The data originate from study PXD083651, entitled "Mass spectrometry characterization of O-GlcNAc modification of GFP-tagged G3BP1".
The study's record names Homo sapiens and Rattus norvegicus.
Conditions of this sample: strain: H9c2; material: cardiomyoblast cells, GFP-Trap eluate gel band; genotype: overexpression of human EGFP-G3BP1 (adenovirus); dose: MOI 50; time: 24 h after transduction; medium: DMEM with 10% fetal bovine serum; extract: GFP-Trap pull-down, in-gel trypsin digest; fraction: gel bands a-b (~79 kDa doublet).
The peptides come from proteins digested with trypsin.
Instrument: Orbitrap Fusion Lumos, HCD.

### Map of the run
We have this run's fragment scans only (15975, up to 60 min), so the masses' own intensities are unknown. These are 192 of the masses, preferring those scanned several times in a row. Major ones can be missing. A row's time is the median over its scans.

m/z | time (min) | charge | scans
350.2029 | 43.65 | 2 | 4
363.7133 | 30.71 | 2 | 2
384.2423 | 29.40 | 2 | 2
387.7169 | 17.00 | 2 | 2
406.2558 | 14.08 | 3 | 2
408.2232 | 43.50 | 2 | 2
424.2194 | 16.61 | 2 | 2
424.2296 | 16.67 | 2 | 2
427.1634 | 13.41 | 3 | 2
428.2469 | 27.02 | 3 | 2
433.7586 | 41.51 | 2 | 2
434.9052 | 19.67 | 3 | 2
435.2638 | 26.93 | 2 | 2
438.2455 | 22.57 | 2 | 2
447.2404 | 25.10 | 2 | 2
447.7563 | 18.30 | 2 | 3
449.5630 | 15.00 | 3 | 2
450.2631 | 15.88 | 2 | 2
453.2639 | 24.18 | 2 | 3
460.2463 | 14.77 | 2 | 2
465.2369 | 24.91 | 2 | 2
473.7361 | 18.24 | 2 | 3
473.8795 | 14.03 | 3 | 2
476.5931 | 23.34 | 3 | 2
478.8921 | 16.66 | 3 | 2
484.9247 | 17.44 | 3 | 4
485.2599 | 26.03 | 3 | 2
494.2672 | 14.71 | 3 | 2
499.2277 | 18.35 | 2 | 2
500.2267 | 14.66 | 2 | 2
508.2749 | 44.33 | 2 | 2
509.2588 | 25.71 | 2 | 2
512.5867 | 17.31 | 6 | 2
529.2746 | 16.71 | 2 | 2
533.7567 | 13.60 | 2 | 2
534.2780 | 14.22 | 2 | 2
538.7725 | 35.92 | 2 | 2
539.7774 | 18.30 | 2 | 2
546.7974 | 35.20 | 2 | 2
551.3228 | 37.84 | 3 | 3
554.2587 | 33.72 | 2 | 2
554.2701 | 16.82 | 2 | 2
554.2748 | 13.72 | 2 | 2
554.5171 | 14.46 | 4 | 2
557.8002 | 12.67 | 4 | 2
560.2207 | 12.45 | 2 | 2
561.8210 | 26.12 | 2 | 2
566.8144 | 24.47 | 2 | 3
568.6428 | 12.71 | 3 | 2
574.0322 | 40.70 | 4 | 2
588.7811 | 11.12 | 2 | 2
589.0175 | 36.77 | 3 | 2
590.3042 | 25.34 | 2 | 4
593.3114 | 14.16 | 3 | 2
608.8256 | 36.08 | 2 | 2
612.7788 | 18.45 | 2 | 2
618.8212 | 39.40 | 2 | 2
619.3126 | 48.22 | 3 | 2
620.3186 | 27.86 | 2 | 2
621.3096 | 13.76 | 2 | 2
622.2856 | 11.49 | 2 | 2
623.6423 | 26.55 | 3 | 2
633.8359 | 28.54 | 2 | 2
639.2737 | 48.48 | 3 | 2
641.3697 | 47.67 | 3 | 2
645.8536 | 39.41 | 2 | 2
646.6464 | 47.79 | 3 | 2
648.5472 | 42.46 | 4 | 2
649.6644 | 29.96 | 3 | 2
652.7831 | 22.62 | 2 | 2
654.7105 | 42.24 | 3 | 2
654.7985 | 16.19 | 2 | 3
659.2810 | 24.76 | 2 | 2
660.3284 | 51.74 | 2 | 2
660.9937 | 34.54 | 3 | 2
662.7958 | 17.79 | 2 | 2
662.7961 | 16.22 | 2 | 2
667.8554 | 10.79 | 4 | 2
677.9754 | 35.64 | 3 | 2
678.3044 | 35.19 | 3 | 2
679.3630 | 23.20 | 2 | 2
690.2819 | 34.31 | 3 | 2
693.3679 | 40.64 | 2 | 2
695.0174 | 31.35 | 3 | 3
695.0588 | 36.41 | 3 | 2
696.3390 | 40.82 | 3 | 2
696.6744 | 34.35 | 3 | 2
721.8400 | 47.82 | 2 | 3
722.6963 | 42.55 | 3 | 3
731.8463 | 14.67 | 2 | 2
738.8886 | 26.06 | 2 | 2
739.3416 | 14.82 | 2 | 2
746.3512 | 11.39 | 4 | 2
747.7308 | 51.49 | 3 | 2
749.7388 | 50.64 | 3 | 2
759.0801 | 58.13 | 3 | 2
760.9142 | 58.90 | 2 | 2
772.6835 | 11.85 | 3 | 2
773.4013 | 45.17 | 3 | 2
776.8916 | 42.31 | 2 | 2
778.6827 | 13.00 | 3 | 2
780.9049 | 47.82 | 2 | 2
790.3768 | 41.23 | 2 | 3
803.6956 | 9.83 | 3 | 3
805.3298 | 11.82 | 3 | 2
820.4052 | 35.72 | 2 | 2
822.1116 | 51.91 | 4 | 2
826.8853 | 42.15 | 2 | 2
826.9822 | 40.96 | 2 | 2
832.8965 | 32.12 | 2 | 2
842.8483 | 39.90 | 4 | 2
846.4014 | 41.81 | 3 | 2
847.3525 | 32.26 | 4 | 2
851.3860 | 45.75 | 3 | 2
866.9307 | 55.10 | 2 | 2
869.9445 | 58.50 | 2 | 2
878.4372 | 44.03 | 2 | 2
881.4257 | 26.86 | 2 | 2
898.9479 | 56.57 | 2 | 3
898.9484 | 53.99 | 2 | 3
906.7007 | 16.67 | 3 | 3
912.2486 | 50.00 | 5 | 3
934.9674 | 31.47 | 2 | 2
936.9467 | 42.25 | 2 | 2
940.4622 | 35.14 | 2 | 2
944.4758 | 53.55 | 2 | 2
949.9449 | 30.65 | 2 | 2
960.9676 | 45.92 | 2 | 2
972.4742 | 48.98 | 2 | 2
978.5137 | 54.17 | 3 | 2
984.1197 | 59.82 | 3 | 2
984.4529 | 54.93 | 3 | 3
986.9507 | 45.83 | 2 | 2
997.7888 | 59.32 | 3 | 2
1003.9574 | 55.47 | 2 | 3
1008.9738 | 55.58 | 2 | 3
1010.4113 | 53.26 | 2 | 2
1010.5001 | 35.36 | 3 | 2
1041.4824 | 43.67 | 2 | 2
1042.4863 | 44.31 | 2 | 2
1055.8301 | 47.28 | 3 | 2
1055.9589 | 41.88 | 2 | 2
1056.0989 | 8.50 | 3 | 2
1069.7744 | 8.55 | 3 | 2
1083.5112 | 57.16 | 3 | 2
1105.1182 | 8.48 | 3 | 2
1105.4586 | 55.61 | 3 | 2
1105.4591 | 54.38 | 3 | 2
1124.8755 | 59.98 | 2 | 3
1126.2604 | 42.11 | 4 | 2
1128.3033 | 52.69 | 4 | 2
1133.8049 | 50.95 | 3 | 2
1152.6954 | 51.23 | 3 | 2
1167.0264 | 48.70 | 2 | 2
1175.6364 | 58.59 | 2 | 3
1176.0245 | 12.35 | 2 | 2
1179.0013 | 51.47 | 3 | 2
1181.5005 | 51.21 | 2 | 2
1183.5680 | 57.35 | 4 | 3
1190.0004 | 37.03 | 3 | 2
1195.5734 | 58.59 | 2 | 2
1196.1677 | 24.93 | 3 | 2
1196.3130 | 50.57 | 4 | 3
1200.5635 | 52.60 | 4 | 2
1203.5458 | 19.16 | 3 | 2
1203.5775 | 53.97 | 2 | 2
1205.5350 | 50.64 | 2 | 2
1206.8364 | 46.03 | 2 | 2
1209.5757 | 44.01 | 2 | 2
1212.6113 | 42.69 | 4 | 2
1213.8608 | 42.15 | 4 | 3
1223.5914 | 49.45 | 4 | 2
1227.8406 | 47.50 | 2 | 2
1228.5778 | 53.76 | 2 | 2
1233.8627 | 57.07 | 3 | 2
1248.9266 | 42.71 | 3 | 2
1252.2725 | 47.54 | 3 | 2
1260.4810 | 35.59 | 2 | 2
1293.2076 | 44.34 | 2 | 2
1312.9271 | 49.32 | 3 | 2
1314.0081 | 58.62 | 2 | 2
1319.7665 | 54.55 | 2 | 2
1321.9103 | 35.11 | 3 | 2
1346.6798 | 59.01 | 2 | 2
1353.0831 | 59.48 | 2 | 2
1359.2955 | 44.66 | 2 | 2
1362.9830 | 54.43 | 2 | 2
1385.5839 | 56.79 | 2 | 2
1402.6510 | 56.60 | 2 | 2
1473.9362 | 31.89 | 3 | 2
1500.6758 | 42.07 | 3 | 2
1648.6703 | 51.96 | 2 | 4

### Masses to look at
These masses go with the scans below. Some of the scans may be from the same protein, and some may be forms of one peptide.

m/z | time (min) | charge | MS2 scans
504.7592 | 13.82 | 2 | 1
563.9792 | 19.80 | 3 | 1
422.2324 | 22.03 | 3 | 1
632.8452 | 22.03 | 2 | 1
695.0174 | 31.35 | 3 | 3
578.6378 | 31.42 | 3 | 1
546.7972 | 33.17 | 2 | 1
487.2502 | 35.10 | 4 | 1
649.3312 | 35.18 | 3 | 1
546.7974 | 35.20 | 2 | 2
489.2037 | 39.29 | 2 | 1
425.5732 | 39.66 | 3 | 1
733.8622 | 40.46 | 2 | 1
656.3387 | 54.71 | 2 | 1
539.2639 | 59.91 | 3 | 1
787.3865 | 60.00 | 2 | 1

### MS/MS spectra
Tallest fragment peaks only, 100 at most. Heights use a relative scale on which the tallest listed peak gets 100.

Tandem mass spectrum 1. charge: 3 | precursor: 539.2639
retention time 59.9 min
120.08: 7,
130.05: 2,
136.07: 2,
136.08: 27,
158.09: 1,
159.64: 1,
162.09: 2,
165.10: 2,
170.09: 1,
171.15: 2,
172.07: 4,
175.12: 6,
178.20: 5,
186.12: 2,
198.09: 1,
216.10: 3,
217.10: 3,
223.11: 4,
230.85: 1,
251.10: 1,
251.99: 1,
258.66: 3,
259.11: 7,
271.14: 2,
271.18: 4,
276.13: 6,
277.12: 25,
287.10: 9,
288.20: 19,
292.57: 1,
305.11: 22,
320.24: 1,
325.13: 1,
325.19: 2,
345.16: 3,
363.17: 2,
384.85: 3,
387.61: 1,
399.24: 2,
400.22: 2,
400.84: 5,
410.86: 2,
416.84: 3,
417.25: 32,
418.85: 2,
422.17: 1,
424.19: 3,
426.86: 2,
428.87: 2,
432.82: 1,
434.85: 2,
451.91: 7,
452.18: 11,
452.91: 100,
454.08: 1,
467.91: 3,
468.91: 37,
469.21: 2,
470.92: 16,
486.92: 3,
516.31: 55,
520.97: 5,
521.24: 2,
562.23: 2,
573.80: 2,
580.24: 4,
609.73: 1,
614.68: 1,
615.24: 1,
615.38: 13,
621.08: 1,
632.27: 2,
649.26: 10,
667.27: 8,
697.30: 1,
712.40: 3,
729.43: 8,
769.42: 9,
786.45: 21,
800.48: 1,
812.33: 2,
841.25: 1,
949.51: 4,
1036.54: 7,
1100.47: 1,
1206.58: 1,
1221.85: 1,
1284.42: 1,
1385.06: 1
What each peak is:
y4 516.31
y3 417.25
immonium Y 136.08
a2 277.12
b2 305.11
y7 786.45
y2 288.20
y5 615.38
b3 452.18
b5-H2O 649.26
b2-H2O 287.10
y7-NH3 769.42
y6 729.43
b5 667.27
immonium F 120.08
y9 1036.54
y1 175.12
int FQ 276.13
b4 580.24
int GN 172.07
y8 949.51
y2-NH3 271.18
int SY-CO 223.11
int QS 216.10
y4++ 258.66
y12+++ 486.92
y6-NH3 712.40
a3 424.19
int FQS-H2O 345.16
int FQS 363.17
y3-H2O 399.24
a1 130.05
b4-H2O 562.23
int GNV 271.14
y3-NH3 400.22
b6-H2O 812.33
y10-H2O++ 573.80
int SY 251.10
b9 1100.47
int QS-H2O 198.09
int SYGN 422.17
y1-NH3 158.09
ID: (+42.01)-DFFQSYGNVVELR, probability 85%
Protein: Ras GTPase-activating protein-binding protein 1 (G3BP1, Q13283, Homo sapiens)

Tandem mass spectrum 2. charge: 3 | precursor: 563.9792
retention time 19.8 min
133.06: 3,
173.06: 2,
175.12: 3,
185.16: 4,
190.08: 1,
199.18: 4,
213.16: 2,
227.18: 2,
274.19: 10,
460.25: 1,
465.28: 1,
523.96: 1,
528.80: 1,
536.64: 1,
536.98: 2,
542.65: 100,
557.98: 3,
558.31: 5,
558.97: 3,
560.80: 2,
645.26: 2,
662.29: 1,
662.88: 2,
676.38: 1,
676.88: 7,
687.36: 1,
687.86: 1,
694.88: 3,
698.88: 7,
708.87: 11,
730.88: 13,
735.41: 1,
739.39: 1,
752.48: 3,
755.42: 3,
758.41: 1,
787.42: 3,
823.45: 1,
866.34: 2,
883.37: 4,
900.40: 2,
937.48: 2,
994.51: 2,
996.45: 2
What each peak is:
p-CH4SO+++ 542.65
y12-NH3++ 730.88
b12++ 708.87
y2 274.19
p-NH3+++ 558.31
a2 185.16
y13-NH3++ 787.42
p-H2O+++ 557.98
y1 175.12
b2 213.16
y9++ 560.80
b13++ 758.41
y9-CH4SO++ 528.80
y11-NH3++ 13C 687.86
y11-NH3++ 687.36
y12++ 739.39
y4 460.25
ID: VLSNRPIM(+15.99)FRGEVR, probability 90%
Protein: Ras GTPase-activating protein-binding protein 1 (G3BP1, Q13283, Homo sapiens)

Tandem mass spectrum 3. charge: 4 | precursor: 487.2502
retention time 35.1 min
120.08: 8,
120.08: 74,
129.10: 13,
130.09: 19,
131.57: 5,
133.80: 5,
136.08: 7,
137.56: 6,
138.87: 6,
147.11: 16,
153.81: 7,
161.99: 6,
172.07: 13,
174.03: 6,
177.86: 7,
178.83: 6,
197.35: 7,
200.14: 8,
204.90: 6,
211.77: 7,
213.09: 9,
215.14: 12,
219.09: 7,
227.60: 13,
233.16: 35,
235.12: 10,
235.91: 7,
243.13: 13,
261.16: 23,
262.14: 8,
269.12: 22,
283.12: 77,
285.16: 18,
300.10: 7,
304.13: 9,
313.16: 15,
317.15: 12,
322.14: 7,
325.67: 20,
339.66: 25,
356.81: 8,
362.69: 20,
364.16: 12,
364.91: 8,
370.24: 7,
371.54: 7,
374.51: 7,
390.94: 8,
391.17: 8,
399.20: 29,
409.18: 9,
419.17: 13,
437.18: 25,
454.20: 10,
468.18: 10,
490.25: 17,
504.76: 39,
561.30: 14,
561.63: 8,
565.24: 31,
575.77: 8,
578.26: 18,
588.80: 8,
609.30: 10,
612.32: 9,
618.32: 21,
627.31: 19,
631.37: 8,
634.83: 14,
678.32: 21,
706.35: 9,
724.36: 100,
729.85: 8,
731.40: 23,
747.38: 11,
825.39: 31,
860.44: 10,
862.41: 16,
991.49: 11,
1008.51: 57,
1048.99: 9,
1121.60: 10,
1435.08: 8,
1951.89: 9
What each peak is:
y6 724.36
b5++ 283.12
immonium F 120.08
y9 1008.51
y9++ 504.76
int LF-CO 233.16
b5 565.24
b7 825.39
b6++ 339.66
b4 437.18
int LF 261.16
b6 678.32
y6++ 362.69
y1-NH3 130.09
y5 627.31
int IGN 285.16
int PHEVD 578.26
y4 490.25
y1 147.11
y11++ 634.83
y10++ 561.30
y1-H2O 129.10
b4-H2O 419.17
int GN 172.07
int PHE 364.16
y9-NH3 991.49
y10 1121.60
y5-H2O 609.30
int DSHQ 468.18
int PH 235.12
y6-H2O 706.35
a4 409.18
b2 213.09
y2 262.14
b4++ 219.09
ID: PDSHQLFIGNLPHEVDK, probability 99%
Protein: Ras GTPase-activating protein-binding protein 1 (G3BP1, Q13283, Homo sapiens)

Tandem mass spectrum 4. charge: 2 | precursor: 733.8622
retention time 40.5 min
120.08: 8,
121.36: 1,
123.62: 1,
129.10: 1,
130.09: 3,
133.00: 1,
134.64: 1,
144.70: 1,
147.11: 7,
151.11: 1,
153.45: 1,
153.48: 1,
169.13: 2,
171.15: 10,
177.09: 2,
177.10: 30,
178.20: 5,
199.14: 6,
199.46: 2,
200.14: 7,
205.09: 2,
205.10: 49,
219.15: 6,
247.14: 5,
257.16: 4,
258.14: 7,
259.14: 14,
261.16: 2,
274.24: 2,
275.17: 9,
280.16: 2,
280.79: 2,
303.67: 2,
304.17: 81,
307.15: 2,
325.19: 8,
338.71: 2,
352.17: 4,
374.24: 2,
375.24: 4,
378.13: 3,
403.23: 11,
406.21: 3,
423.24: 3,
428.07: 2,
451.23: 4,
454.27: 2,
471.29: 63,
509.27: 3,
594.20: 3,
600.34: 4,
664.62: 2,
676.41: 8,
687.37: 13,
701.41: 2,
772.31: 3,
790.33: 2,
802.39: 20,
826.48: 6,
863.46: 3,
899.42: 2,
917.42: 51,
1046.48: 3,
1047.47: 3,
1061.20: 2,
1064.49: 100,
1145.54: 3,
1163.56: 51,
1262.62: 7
What each peak is:
y9 1064.49
b3 304.17
y4 471.29
y10 1163.56
y8 917.42
b2 205.10
a2 177.10
y7 802.39
y6 687.37
b4 403.23
int VV-CO 171.15
y2 275.17
int PVQ 325.19
immonium F 120.08
y2-NH3 258.14
y1 147.11
y11 1262.62
int FV-CO 219.15
int VV 199.14
int FV 247.14
a4 375.24
y5 600.34
y2-H2O 257.16
y10-H2O 1145.54
y9-H2O 1046.48
y9-NH3 1047.47
int FDD 378.13
y1-NH3 130.09
y4-NH3 454.27
y8-H2O 899.42
y3 374.24
y1-H2O 129.10
ID: GFVVFDDSEPVQK, probability 99%
Protein: Ras GTPase-activating protein-binding protein 1 (G3BP1, Q13283, Homo sapiens)

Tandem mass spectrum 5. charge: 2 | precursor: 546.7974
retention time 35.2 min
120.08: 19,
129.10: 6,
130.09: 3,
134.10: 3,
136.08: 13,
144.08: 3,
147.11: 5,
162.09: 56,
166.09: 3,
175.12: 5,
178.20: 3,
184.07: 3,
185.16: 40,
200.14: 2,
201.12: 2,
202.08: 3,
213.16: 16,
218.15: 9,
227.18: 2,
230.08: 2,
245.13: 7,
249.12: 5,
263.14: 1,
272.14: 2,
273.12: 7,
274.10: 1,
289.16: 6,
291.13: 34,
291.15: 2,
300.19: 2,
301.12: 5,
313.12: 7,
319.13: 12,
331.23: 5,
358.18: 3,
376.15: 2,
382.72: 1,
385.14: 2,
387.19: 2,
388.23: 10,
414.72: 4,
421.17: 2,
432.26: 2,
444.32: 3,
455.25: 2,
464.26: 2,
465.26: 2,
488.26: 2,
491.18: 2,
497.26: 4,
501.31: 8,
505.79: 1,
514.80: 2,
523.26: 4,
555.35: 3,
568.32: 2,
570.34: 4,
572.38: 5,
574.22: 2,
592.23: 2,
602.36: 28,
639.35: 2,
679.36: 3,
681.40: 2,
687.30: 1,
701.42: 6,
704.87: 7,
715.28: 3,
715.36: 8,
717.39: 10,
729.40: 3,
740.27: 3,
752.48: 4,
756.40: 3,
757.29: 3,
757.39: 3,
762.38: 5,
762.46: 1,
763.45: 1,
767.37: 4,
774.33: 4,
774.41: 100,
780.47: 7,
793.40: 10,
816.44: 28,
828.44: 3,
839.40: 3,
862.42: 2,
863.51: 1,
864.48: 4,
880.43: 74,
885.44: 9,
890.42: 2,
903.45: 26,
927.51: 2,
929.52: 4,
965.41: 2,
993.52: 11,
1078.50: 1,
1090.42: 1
What each peak is:
y7 880.43
a2 185.16
y7-CH4SO 816.44
immonium F 120.08
b2 213.16
y8 993.52
y6 793.40
y2 313.12
b7 780.47
y2-CH4SO 249.12
y8-CH4SO 929.52
a7 752.48
y4 523.26
b5 570.34
y8++ 497.26
y5 679.36
int SNR 358.18
y1 166.09
y6-CH4SO 729.40
y8-CH4SO++ 465.26
y8-H2O++ 488.26
p-CH4SO++ 514.80
b3 300.19
b8-H2O++ 455.25
b8 927.51
b8++ 464.26
y7-H2O 862.42
b8-CH4SO 863.51
b7-NH3 763.45
b7-H2O 762.46
ID: VLSNRPIM(+15.99)F, probability 99%
Protein: Ras GTPase-activating protein-binding protein 1 (G3BP1, Q13283, Homo sapiens)

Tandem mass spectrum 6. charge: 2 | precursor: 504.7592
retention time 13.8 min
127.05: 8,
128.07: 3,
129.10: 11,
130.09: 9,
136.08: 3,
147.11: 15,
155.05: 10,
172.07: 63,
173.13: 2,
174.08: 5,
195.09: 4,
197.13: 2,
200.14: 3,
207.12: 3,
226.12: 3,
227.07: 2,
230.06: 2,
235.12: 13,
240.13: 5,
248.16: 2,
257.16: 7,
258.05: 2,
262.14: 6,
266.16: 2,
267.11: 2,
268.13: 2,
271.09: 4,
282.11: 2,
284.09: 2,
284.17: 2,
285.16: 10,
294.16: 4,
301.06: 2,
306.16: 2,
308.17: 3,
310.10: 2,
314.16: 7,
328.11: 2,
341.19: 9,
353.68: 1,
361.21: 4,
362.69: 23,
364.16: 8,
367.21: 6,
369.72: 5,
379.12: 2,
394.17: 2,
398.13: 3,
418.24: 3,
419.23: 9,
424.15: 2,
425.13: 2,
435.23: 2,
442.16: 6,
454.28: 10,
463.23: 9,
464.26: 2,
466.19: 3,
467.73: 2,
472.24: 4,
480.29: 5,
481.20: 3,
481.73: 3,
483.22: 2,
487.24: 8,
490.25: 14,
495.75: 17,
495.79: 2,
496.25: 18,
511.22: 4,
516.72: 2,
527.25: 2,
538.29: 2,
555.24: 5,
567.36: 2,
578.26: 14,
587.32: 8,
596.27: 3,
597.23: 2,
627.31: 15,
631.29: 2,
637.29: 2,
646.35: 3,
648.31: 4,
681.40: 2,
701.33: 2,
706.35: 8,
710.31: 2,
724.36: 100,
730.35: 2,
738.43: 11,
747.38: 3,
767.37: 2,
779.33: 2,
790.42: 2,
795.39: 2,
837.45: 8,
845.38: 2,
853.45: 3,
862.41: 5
Against scan 3, this peptide measures about 937.47 Da lighter. Recurring here: that scan's y1, y2, y4, y5, y6 and y6++.
What each peak is:
y6 724.36
b2 172.07
y6++ 362.69
p-NH3++ 496.25
p-H2O++ 495.75
y1 147.11
y5 627.31
y4 490.25
int PHEVD 578.26
int PH 235.12
y1-H2O 129.10
b3 285.16
b2-NH3 155.05
y1-NH3 130.09
y7++ 419.23
int PHEV 463.23
int PHE 364.16
y7 837.45
y6-H2O 706.35
a3 257.16
y5++ 314.16
y2 262.14
b8 862.41
y3 361.21
b6 648.31
y4-H2O 472.24
int HEVD 481.20
int PH-CO 207.12
b7 747.38
b8-NH3 845.38
int HE 267.11
b6-NH3 631.29
b3-NH3 268.13
b7-NH3 730.35
y8-NH3++ 467.73
y6-H2O++ 353.68
ID: GNLPHEVDK, probability 99%
Protein: Ras GTPase-activating protein-binding protein 1 (G3BP1, Q13283, Homo sapiens)

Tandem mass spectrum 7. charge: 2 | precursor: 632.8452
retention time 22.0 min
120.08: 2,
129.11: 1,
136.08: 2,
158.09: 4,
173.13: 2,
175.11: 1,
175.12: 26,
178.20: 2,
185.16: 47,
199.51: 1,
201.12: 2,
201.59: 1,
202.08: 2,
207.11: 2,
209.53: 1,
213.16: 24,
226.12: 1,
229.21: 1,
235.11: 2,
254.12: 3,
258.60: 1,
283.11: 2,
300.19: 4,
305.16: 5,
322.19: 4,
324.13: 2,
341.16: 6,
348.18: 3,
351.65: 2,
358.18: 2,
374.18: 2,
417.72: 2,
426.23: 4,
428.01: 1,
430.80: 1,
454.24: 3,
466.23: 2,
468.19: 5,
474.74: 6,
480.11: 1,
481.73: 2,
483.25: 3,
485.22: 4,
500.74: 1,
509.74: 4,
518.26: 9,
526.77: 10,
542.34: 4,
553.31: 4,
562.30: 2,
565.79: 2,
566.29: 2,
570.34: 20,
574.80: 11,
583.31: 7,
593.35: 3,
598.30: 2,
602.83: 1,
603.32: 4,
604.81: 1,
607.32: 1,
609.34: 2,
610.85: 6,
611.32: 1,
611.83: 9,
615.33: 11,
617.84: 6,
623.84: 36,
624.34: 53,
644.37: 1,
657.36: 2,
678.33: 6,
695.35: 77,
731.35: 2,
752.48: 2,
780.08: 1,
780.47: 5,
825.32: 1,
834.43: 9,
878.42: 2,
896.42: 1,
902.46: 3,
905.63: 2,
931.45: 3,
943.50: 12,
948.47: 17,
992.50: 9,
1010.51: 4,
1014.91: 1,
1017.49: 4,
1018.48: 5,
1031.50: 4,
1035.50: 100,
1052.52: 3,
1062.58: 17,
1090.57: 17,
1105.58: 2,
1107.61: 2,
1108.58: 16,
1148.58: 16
Compared with scan 5, this peptide measures about 172.10 Da heavier. Recurring here: that scan's b2, b3, b5 and b7. Shifted by that mass, divided by the ion's charge: scan 5's y2 to 485.22 (y3 here), y4 to 695.35 (y5 here), y7 to 1052.52 (y8 here), y8++ to 583.31 (y9++ here).
What each peak is:
y8-NH3 1035.50
y5 695.35
p-NH3++ 624.34
a2 185.16
p-H2O++ 623.84
y1 175.12
b2 213.16
b5 570.34
a9 1062.58
b9 1090.57
y7-NH3 948.47
y9-NH3 1148.58
b8 943.50
y9-NH3++ 574.80
y8++ 526.77
y8-NH3++ 518.26
y6-NH3 834.43
y9++ 583.31
y7-NH3++ 474.74
y5-NH3 678.33
y3-NH3 468.19
y2-NH3 305.16
b7 780.47
a5 542.34
b5-NH3 553.31
y1-NH3 158.09
b3 300.19
y3 485.22
y2 322.19
y6++ 426.23
y8 1052.52
y7++ 483.25
y5++ 348.18
int SN 202.08
a7 752.48
immonium F 120.08
int PIM(+31.99) 374.18
y4 598.30
y6-NH3++ 417.72
int SNR 358.18
int LS 201.12
int LS-CO 173.13
immonium R 129.11
ID: VLSNRPIM(+31.99)FR, probability 90%
Protein: Ras GTPase-activating protein-binding protein 1 (G3BP1, Q13283, Homo sapiens)

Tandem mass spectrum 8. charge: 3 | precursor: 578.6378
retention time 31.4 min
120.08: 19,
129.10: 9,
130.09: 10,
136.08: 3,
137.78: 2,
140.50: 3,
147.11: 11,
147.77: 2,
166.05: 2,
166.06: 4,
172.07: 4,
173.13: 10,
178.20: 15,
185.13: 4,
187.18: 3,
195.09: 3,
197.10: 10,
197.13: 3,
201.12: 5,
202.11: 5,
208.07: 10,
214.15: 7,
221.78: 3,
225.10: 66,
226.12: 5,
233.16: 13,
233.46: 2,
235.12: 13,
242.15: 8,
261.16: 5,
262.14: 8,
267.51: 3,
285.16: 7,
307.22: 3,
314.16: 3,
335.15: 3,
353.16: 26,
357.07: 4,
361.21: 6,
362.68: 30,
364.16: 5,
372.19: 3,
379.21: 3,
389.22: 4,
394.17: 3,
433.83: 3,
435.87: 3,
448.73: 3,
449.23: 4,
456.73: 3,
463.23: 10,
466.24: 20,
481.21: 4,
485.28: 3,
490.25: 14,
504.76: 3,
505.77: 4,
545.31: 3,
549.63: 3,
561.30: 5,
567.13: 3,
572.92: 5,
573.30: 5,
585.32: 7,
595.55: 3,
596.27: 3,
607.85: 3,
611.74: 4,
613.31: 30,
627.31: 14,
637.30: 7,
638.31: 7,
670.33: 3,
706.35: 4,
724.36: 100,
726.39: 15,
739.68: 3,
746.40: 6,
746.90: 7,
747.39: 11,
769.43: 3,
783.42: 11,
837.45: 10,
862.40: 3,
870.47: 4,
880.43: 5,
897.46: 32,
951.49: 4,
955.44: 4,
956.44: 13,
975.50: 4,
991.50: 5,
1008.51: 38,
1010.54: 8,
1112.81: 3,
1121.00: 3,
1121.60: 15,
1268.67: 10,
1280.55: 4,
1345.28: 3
Relative to scan 3, this peptide measures about 212.08 Da lighter. The peaks in common include scan 3's y4, y5, y6, y6++, y9, y9++, y10 and y10++. Moved by the same mass: that scan's b4 to 225.10 (b2 here), b5 to 353.16 (b3 here), b6 to 466.24 (b4 here), b7 to 613.31 (b5 here).
What each peak is:
y6 724.36
b2 225.10
y9 1008.51
b8 897.46
y6++ 362.68
b5 613.31
b3 353.16
b4 466.24
immonium F 120.08
b6 726.39
y10 1121.60
y5 627.31
y4 490.25
int PH 235.12
int LF-CO 233.16
y1 147.11
b7 783.42
int PHEV 463.23
a2 197.10
y11 1268.67
y1-NH3 130.09
y7 837.45
y1-H2O 129.10
b9 1010.54
int QL 242.15
y2 262.14
int IGN 285.16
a5 585.32
y13-NH3++ 746.90
int QL-CO 214.15
y3 361.21
y13-H2O++ 746.40
int LF 261.16
int PHE 364.16
y9-NH3 991.50
b8-NH3 880.43
y10++ 561.30
b8++ 449.23
y6-H2O 706.35
y8 951.49
int GN 172.07
int HEVD 481.21
int QLF 389.22
b9++ 505.77
y9++ 504.76
b3-H2O 335.15
y14+++ 549.63
y5++ 314.16
ID: SHQLFIGNLPHEVDK, probability 99%
Protein: Ras GTPase-activating protein-binding protein 1 (G3BP1, Q13283, Homo sapiens)

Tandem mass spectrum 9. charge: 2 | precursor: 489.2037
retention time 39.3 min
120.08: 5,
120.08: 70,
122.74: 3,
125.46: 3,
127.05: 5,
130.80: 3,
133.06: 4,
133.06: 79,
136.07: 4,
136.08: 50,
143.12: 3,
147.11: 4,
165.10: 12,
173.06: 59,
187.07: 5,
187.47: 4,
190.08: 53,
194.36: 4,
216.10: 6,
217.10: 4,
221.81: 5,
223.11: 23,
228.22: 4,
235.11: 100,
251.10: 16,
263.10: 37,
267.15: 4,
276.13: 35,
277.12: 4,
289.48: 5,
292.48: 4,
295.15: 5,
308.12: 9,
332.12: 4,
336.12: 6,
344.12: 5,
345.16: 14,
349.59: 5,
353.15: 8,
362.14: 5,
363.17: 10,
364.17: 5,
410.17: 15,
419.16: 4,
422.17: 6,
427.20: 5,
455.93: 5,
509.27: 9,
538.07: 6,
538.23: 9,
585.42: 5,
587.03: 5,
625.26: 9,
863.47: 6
What each peak is:
a2 235.11
y1 133.06
immonium F 120.08
y2-NH3 173.06
y2 190.08
immonium Y 136.08
b2 263.10
int FQ 276.13
int SY-CO 223.11
int SY 251.10
b3 410.17
int FQS-H2O 345.16
int FQS 363.17
b5 625.26
int SYG 308.12
b4 538.23
y3 353.15
y3-NH3 336.12
y4-H2O 422.17
int QS 216.10
int FF 295.15
int FF-CO 267.15
ID: DFFQSYGN, probability 99%
Protein: Ras GTPase-activating protein-binding protein 1 (G3BP1, Q13283, Homo sapiens)

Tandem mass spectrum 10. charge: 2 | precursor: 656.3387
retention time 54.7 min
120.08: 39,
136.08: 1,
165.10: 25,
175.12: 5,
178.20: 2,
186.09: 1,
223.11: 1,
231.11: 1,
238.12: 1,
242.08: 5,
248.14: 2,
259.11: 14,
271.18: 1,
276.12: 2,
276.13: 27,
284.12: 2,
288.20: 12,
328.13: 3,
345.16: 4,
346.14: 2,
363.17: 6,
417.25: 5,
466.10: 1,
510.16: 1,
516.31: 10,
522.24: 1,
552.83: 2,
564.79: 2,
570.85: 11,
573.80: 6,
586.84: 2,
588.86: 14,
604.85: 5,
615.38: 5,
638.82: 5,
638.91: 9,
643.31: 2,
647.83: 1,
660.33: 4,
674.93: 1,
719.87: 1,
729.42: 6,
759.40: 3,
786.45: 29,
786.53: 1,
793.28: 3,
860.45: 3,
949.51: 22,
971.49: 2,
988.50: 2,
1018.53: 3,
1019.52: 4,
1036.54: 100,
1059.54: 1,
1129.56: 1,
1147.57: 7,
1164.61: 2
Against scan 1, the neutral mass is about 304.11 Da lighter. The peaks in common include scan 1's y2, y3, y4, y5, y6, y7, y8 and y9. Shifted by that mass: scan 1's b4 to 276.13 (b2 here), b5 to 363.17 (b3 here).
What each peak is:
y9 1036.54
immonium F 120.08
y7 786.45
b2 276.13
y8 949.51
b2-NH3 259.11
y2 288.20
y4 516.31
y10-NH3 1147.57
y6 729.42
b3 363.17
y10-H2O++ 573.80
y3 417.25
y1 175.12
y5 615.38
y9-NH3 1019.52
b3-H2O 345.16
y9-H2O 1018.53
a2 248.14
y10 1164.61
b3-NH3 346.14
immonium Y 136.08
p-NH3++ 647.83
y2-NH3 271.18
ID: FQSYGNVVELR, probability 99%
Protein: Ras GTPase-activating protein-binding protein 1 (G3BP1, Q13283, Homo sapiens)

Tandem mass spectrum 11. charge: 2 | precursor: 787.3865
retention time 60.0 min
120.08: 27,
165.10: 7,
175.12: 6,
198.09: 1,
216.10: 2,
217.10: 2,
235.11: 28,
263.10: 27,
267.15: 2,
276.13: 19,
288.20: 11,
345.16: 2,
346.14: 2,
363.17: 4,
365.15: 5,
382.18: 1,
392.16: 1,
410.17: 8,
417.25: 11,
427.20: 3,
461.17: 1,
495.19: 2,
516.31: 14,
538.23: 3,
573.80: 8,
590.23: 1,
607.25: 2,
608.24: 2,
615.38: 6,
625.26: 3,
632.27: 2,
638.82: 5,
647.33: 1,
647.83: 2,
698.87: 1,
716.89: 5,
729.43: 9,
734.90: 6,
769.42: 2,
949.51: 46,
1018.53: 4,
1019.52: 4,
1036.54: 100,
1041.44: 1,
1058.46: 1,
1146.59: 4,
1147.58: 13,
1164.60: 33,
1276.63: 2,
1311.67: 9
Relative to scan 1, the neutral mass is about 42.01 Da lighter. Shared peaks include scan 1's y1, y2, y3, y4, y5, y6, y8 and y9. Moved by the same mass: that scan's b2 to 263.10, b3 to 410.17, b4 to 538.23, b5 to 625.26, b9 to 1058.46.
What each peak is:
y9 1036.54
y8 949.51
y10 1164.60
a2 235.11
immonium F 120.08
b2 263.10
int FQ 276.13
y4 516.31
y10-NH3 1147.58
y3 417.25
y2 288.20
y11 1311.67
y6 729.43
b3 410.17
y10-H2O++ 573.80
y1 175.12
y5 615.38
y10-H2O 1146.59
y9-NH3 1019.52
y9-H2O 1018.53
int FQS 363.17
b5 625.26
b4 538.23
int FQS-H2O 345.16
b5-H2O 607.25
y11-NH3++ 647.83
int QS 216.10
y7-NH3 769.42
b5-NH3 608.24
y11-H2O++ 647.33
b9 1058.46
int QS-H2O 198.09
b3-H2O 392.16
a3 382.18
b9-NH3 1041.44
ID: DFFQSYGNVVELR, probability 99%
Protein: Ras GTPase-activating protein-binding protein 1 (G3BP1, Q13283, Homo sapiens)

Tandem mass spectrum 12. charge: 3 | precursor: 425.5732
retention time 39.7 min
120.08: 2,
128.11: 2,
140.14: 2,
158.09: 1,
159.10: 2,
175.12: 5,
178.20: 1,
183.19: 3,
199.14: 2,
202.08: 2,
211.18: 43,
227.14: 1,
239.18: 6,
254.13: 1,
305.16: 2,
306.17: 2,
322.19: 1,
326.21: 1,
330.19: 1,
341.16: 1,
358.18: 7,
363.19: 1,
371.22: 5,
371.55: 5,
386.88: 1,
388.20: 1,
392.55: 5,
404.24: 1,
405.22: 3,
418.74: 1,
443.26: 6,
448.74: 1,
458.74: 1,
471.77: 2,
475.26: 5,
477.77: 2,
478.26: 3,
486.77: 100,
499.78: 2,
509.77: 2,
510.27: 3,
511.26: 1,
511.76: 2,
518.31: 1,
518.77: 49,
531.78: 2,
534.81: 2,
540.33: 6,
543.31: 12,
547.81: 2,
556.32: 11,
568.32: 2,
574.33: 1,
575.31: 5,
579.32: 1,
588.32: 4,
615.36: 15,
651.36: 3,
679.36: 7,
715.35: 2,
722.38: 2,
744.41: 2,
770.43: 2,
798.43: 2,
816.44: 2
What each peak is:
y8-CH4SO++ 486.77
y8++ 518.77
a2 211.18
y5-CH4SO 615.36
y9-CH4SO++ 543.31
int SNR 358.18
y5 679.36
y7-CH4SO++ 443.26
b2 239.18
y9++ 575.31
y1 175.12
y7++ 475.26
y3-CH4SO 405.22
immonium F 120.08
y2-NH3 305.16
y8-H2O++ 509.77
b5-NH3 579.32
y2 322.19
y4-CH4SO 518.31
y1-NH3 158.09
p-CH4SO+++ 404.24
b3 326.21
ID: (+26.02)-VLSNRPIM(+15.99)FR, probability 85%
Protein: Ras GTPase-activating protein-binding protein 1 (G3BP1, Q13283, Homo sapiens)

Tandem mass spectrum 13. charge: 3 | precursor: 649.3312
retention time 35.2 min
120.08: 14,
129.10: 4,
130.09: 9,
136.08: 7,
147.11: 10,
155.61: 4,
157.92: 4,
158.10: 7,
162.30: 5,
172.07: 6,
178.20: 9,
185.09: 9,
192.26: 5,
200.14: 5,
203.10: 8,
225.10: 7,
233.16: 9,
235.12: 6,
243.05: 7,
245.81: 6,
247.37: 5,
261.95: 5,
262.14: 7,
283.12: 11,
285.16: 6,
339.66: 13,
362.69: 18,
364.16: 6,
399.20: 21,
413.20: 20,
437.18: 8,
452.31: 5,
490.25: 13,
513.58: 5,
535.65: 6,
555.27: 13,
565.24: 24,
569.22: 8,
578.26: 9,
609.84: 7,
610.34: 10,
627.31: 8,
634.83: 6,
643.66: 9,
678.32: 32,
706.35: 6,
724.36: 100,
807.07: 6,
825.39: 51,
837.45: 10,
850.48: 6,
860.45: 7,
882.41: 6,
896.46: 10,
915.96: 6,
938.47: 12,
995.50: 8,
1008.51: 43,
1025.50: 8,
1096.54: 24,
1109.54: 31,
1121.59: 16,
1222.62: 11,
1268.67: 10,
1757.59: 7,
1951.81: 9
The same neutral mass as scan 3, in a different charge state and at about the same time. Recurring here: that scan's y2, y4, y5, y6, y6++, y9, y10 and y11++.
What each peak is:
y6 724.36
b7 825.39
y9 1008.51
b6 678.32
b10 1109.54
b5 565.24
b7++ 413.20
y6++ 362.69
y10 1121.59
immonium F 120.08
b6++ 339.66
b10++ 555.27
y4 490.25
b8 938.47
b5++ 283.12
b11 1222.62
y1 147.11
y7 837.45
y11 1268.67
int PHEVD 578.26
p-NH3+++ 643.66
y1-NH3 130.09
a2 185.09
b4 437.18
y5 627.31
b9 995.50
y2 262.14
int SH 225.10
int PHE 364.16
y6-H2O 706.35
int PH 235.12
y16-H2O++ 915.96
int GN 172.07
y11++ 634.83
int IGN 285.16
y1-H2O 129.10
ID: PDSHQLFIGNLPHEVDK, probability 99%
Protein: Ras GTPase-activating protein-binding protein 1 (G3BP1, Q13283, Homo sapiens)

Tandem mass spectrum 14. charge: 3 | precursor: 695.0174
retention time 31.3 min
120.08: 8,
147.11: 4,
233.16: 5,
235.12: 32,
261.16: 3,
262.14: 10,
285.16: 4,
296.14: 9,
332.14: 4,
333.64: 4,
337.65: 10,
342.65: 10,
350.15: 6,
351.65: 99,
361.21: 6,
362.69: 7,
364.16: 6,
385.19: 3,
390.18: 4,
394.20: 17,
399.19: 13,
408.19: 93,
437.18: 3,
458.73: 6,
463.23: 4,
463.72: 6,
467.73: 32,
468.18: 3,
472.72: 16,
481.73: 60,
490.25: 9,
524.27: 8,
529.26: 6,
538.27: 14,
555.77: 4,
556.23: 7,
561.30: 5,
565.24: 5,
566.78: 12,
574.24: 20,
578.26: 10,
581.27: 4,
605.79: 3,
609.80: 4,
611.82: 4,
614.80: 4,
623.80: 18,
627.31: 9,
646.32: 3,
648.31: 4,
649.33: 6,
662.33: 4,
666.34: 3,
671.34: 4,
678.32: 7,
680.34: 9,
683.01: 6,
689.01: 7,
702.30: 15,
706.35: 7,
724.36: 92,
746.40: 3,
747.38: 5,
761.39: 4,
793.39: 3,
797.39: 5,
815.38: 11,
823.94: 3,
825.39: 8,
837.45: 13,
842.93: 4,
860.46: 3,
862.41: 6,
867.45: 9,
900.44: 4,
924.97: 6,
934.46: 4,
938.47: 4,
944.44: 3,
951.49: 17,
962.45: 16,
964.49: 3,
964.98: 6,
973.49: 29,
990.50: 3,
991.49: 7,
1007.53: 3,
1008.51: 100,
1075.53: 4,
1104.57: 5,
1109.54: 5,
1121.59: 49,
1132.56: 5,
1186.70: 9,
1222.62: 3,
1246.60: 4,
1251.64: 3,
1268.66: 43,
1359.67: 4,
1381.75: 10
Against scan 13, the neutral mass is about 137.06 Da heavier. Shared peaks include that scan's y4, y5, y6, y6++, y7, y9, y10 and y11. Shifted by that mass, divided by the ion's charge: that scan's b4 to 574.24 (b5 here), b5 to 702.30 (b6 here), b5++ to 351.65 (b6++ here), b6 to 815.38 (b7 here), b6++ to 408.19 (b7++ here).
What each peak is:
y9 1008.51
b6++ 351.65
b7++ 408.19
y6 724.36
b8++ 481.73
y10 1121.59
y11 1268.66
b2 235.12
y8-NH3++ 467.73
y17++ 973.49
b5 574.24
b11++ 623.80
y8 951.49
b8 962.45
b8-H2O++ 472.72
b6 702.30
b9++ 538.27
y7 837.45
b7-H2O++ 399.19
b10++ 566.78
b7 815.38
y12 1381.75
b6-H2O++ 342.65
int PHEVD 578.26
y2 262.14
b12++ 680.34
y5 627.31
y4 490.25
y15++ 867.45
immonium F 120.08
y6-H2O 706.35
y9-NH3 991.49
b5-H2O 556.23
y6++ 362.69
p-H2O+++ 689.01
int PDSHQL 678.32
y16++ 924.97
int PHE 364.16
y17-NH3++ 964.98
b3 350.15
y17+++ 649.33
y3 361.21
b9-H2O++ 529.26
b10 1132.56
y10++ 561.30
y10-NH3 1104.57
int LF-CO 233.16
int PDSHQ 565.24
int IGN 285.16
y8-NH3 934.46
b12 1359.67
y1 147.11
b12-H2O++ 671.34
b11-H2O++ 614.80
b3-H2O 332.14
int PHEV 463.23
b9 1075.53
b11 1246.60
b8-H2O 944.44
b4 437.18
int LF 261.16
y11-NH3 1251.64
y13-H2O++ 746.40
y9-H2O 990.50
y17-H2O++ 964.49
y14++ 823.94
int DSHQ 468.18
ID: HPDSHQLFIGNLPHEVDK, probability 99%
Protein: Ras GTPase-activating protein-binding protein 1 (G3BP1, Q13283, Homo sapiens)

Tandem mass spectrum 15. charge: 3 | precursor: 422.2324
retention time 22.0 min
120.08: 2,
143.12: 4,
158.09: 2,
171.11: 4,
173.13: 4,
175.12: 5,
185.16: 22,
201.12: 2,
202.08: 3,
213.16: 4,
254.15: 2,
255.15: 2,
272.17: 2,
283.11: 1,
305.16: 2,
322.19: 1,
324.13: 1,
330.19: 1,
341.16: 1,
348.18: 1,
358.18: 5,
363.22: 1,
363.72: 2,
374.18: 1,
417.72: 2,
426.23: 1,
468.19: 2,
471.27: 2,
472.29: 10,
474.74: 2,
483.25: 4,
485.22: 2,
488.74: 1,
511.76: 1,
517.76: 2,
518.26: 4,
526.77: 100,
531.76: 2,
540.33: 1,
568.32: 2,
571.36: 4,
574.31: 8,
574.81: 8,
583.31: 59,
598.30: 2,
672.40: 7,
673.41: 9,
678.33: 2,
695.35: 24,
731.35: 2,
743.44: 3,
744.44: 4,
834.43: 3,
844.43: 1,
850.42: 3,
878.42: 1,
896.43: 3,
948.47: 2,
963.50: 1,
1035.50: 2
The same neutral mass as scan 7, at another charge and at about the same time. Shared peaks include that scan's y3, y4, y5, y5++, y6++, y7++, y8++ and y9++.
What each peak is:
y8++ 526.77
y9++ 583.31
y5 695.35
a2 185.16
y9-H2O++ 13C 574.81
y9-H2O++ 574.31
y1 175.12
int SNR 358.18
b2 213.16
y7++ 483.25
int LS-CO 173.13
y8-NH3++ 518.26
y6-NH3 834.43
int SN 202.08
y6-NH3++ 417.72
y8-H2O++ 517.76
y8-NH3 1035.50
y7-NH3 948.47
y3 485.22
y7-NH3++ 474.74
y2-NH3 305.16
y5-NH3 678.33
int LSNR 471.27
y4 598.30
y3-NH3 468.19
immonium F 120.08
y1-NH3 158.09
int LS 201.12
y2 322.19
y6++ 426.23
y5++ 348.18
int PIM(+31.99) 374.18
ID: VLSNRPIM(+31.99)FR, probability 90%
Protein: Ras GTPase-activating protein-binding protein 1 (G3BP1, Q13283, Homo sapiens)

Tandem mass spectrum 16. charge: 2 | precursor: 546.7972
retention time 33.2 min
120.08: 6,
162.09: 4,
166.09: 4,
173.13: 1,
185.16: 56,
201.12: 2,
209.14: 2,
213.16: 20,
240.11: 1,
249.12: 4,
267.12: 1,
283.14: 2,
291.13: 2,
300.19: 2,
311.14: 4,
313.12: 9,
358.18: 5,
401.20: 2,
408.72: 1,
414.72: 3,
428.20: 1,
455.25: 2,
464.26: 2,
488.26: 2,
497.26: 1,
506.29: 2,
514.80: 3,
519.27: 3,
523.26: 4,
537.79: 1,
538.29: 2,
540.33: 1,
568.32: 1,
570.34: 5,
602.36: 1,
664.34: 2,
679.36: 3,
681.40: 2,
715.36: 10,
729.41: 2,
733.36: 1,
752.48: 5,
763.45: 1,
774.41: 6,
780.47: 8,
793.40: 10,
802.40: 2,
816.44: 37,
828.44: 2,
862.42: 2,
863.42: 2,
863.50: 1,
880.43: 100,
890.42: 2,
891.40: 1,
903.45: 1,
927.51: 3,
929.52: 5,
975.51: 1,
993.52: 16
The same precursor as scan 5, but 2 min earlier. The peaks in common include scan 5's y1, y2, y4, y5, y6, y7, y8 and y8++.
What each peak is:
y7 880.43
a2 185.16
y7-CH4SO 816.44
b2 213.16
y8 993.52
y6 793.40
y2 313.12
b7 780.47
immonium F 120.08
y8-CH4SO 929.52
b5 570.34
a7 752.48
int SNR 358.18
y4 523.26
y2-CH4SO 249.12
y1 166.09
b8 927.51
p-CH4SO++ 514.80
y5 679.36
y6-CH4SO 729.41
b8++ 464.26
y7-H2O 862.42
b8-H2O++ 455.25
b3 300.19
p-H2O++ 13C 538.29
y8-H2O++ 488.26
int LS 201.12
y7-NH3 863.42
y8++ 497.26
p-H2O++ 537.79
y8-H2O 975.51
b7-NH3 763.45
int LS-CO 173.13
ID: VLSNRPIM(+15.99)F, probability 99%
Protein: Ras GTPase-activating protein-binding protein 1 (G3BP1, Q13283, Homo sapiens)

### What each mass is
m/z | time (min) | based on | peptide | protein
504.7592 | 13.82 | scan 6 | GNLPHEVDK | G3BP1
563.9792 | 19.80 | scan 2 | VLSNRPIM(+15.99)FRGEVR | G3BP1
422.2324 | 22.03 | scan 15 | VLSNRPIM(+31.99)FR | G3BP1
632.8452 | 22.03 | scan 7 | VLSNRPIM(+31.99)FR | G3BP1
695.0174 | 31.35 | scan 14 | HPDSHQLFIGNLPHEVDK | G3BP1
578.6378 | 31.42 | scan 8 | SHQLFIGNLPHEVDK | G3BP1
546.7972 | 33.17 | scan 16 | VLSNRPIM(+15.99)F | G3BP1
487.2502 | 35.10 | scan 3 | PDSHQLFIGNLPHEVDK | G3BP1
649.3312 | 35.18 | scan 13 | PDSHQLFIGNLPHEVDK | G3BP1
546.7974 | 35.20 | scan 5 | VLSNRPIM(+15.99)F | G3BP1
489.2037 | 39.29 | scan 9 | DFFQSYGN | G3BP1
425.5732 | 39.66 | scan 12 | (+26.02)-VLSNRPIM(+15.99)FR | G3BP1
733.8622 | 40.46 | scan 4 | GFVVFDDSEPVQK | G3BP1
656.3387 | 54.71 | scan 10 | FQSYGNVVELR | G3BP1
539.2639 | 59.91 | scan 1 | (+42.01)-DFFQSYGNVVELR | G3BP1
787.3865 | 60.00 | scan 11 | DFFQSYGNVVELR | G3BP1

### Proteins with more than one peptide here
- Scans 1, 2, 3, 4, 5, 6, 7, 8, 9, 10, 11, 12, 13, 14, 15 and 16: 11 peptides of Ras GTPase-activating protein-binding protein 1 (G3BP1, Q13283, Homo sapiens). These scans cover residues 336-353, 358-370 and 381-407 of its 466 residues.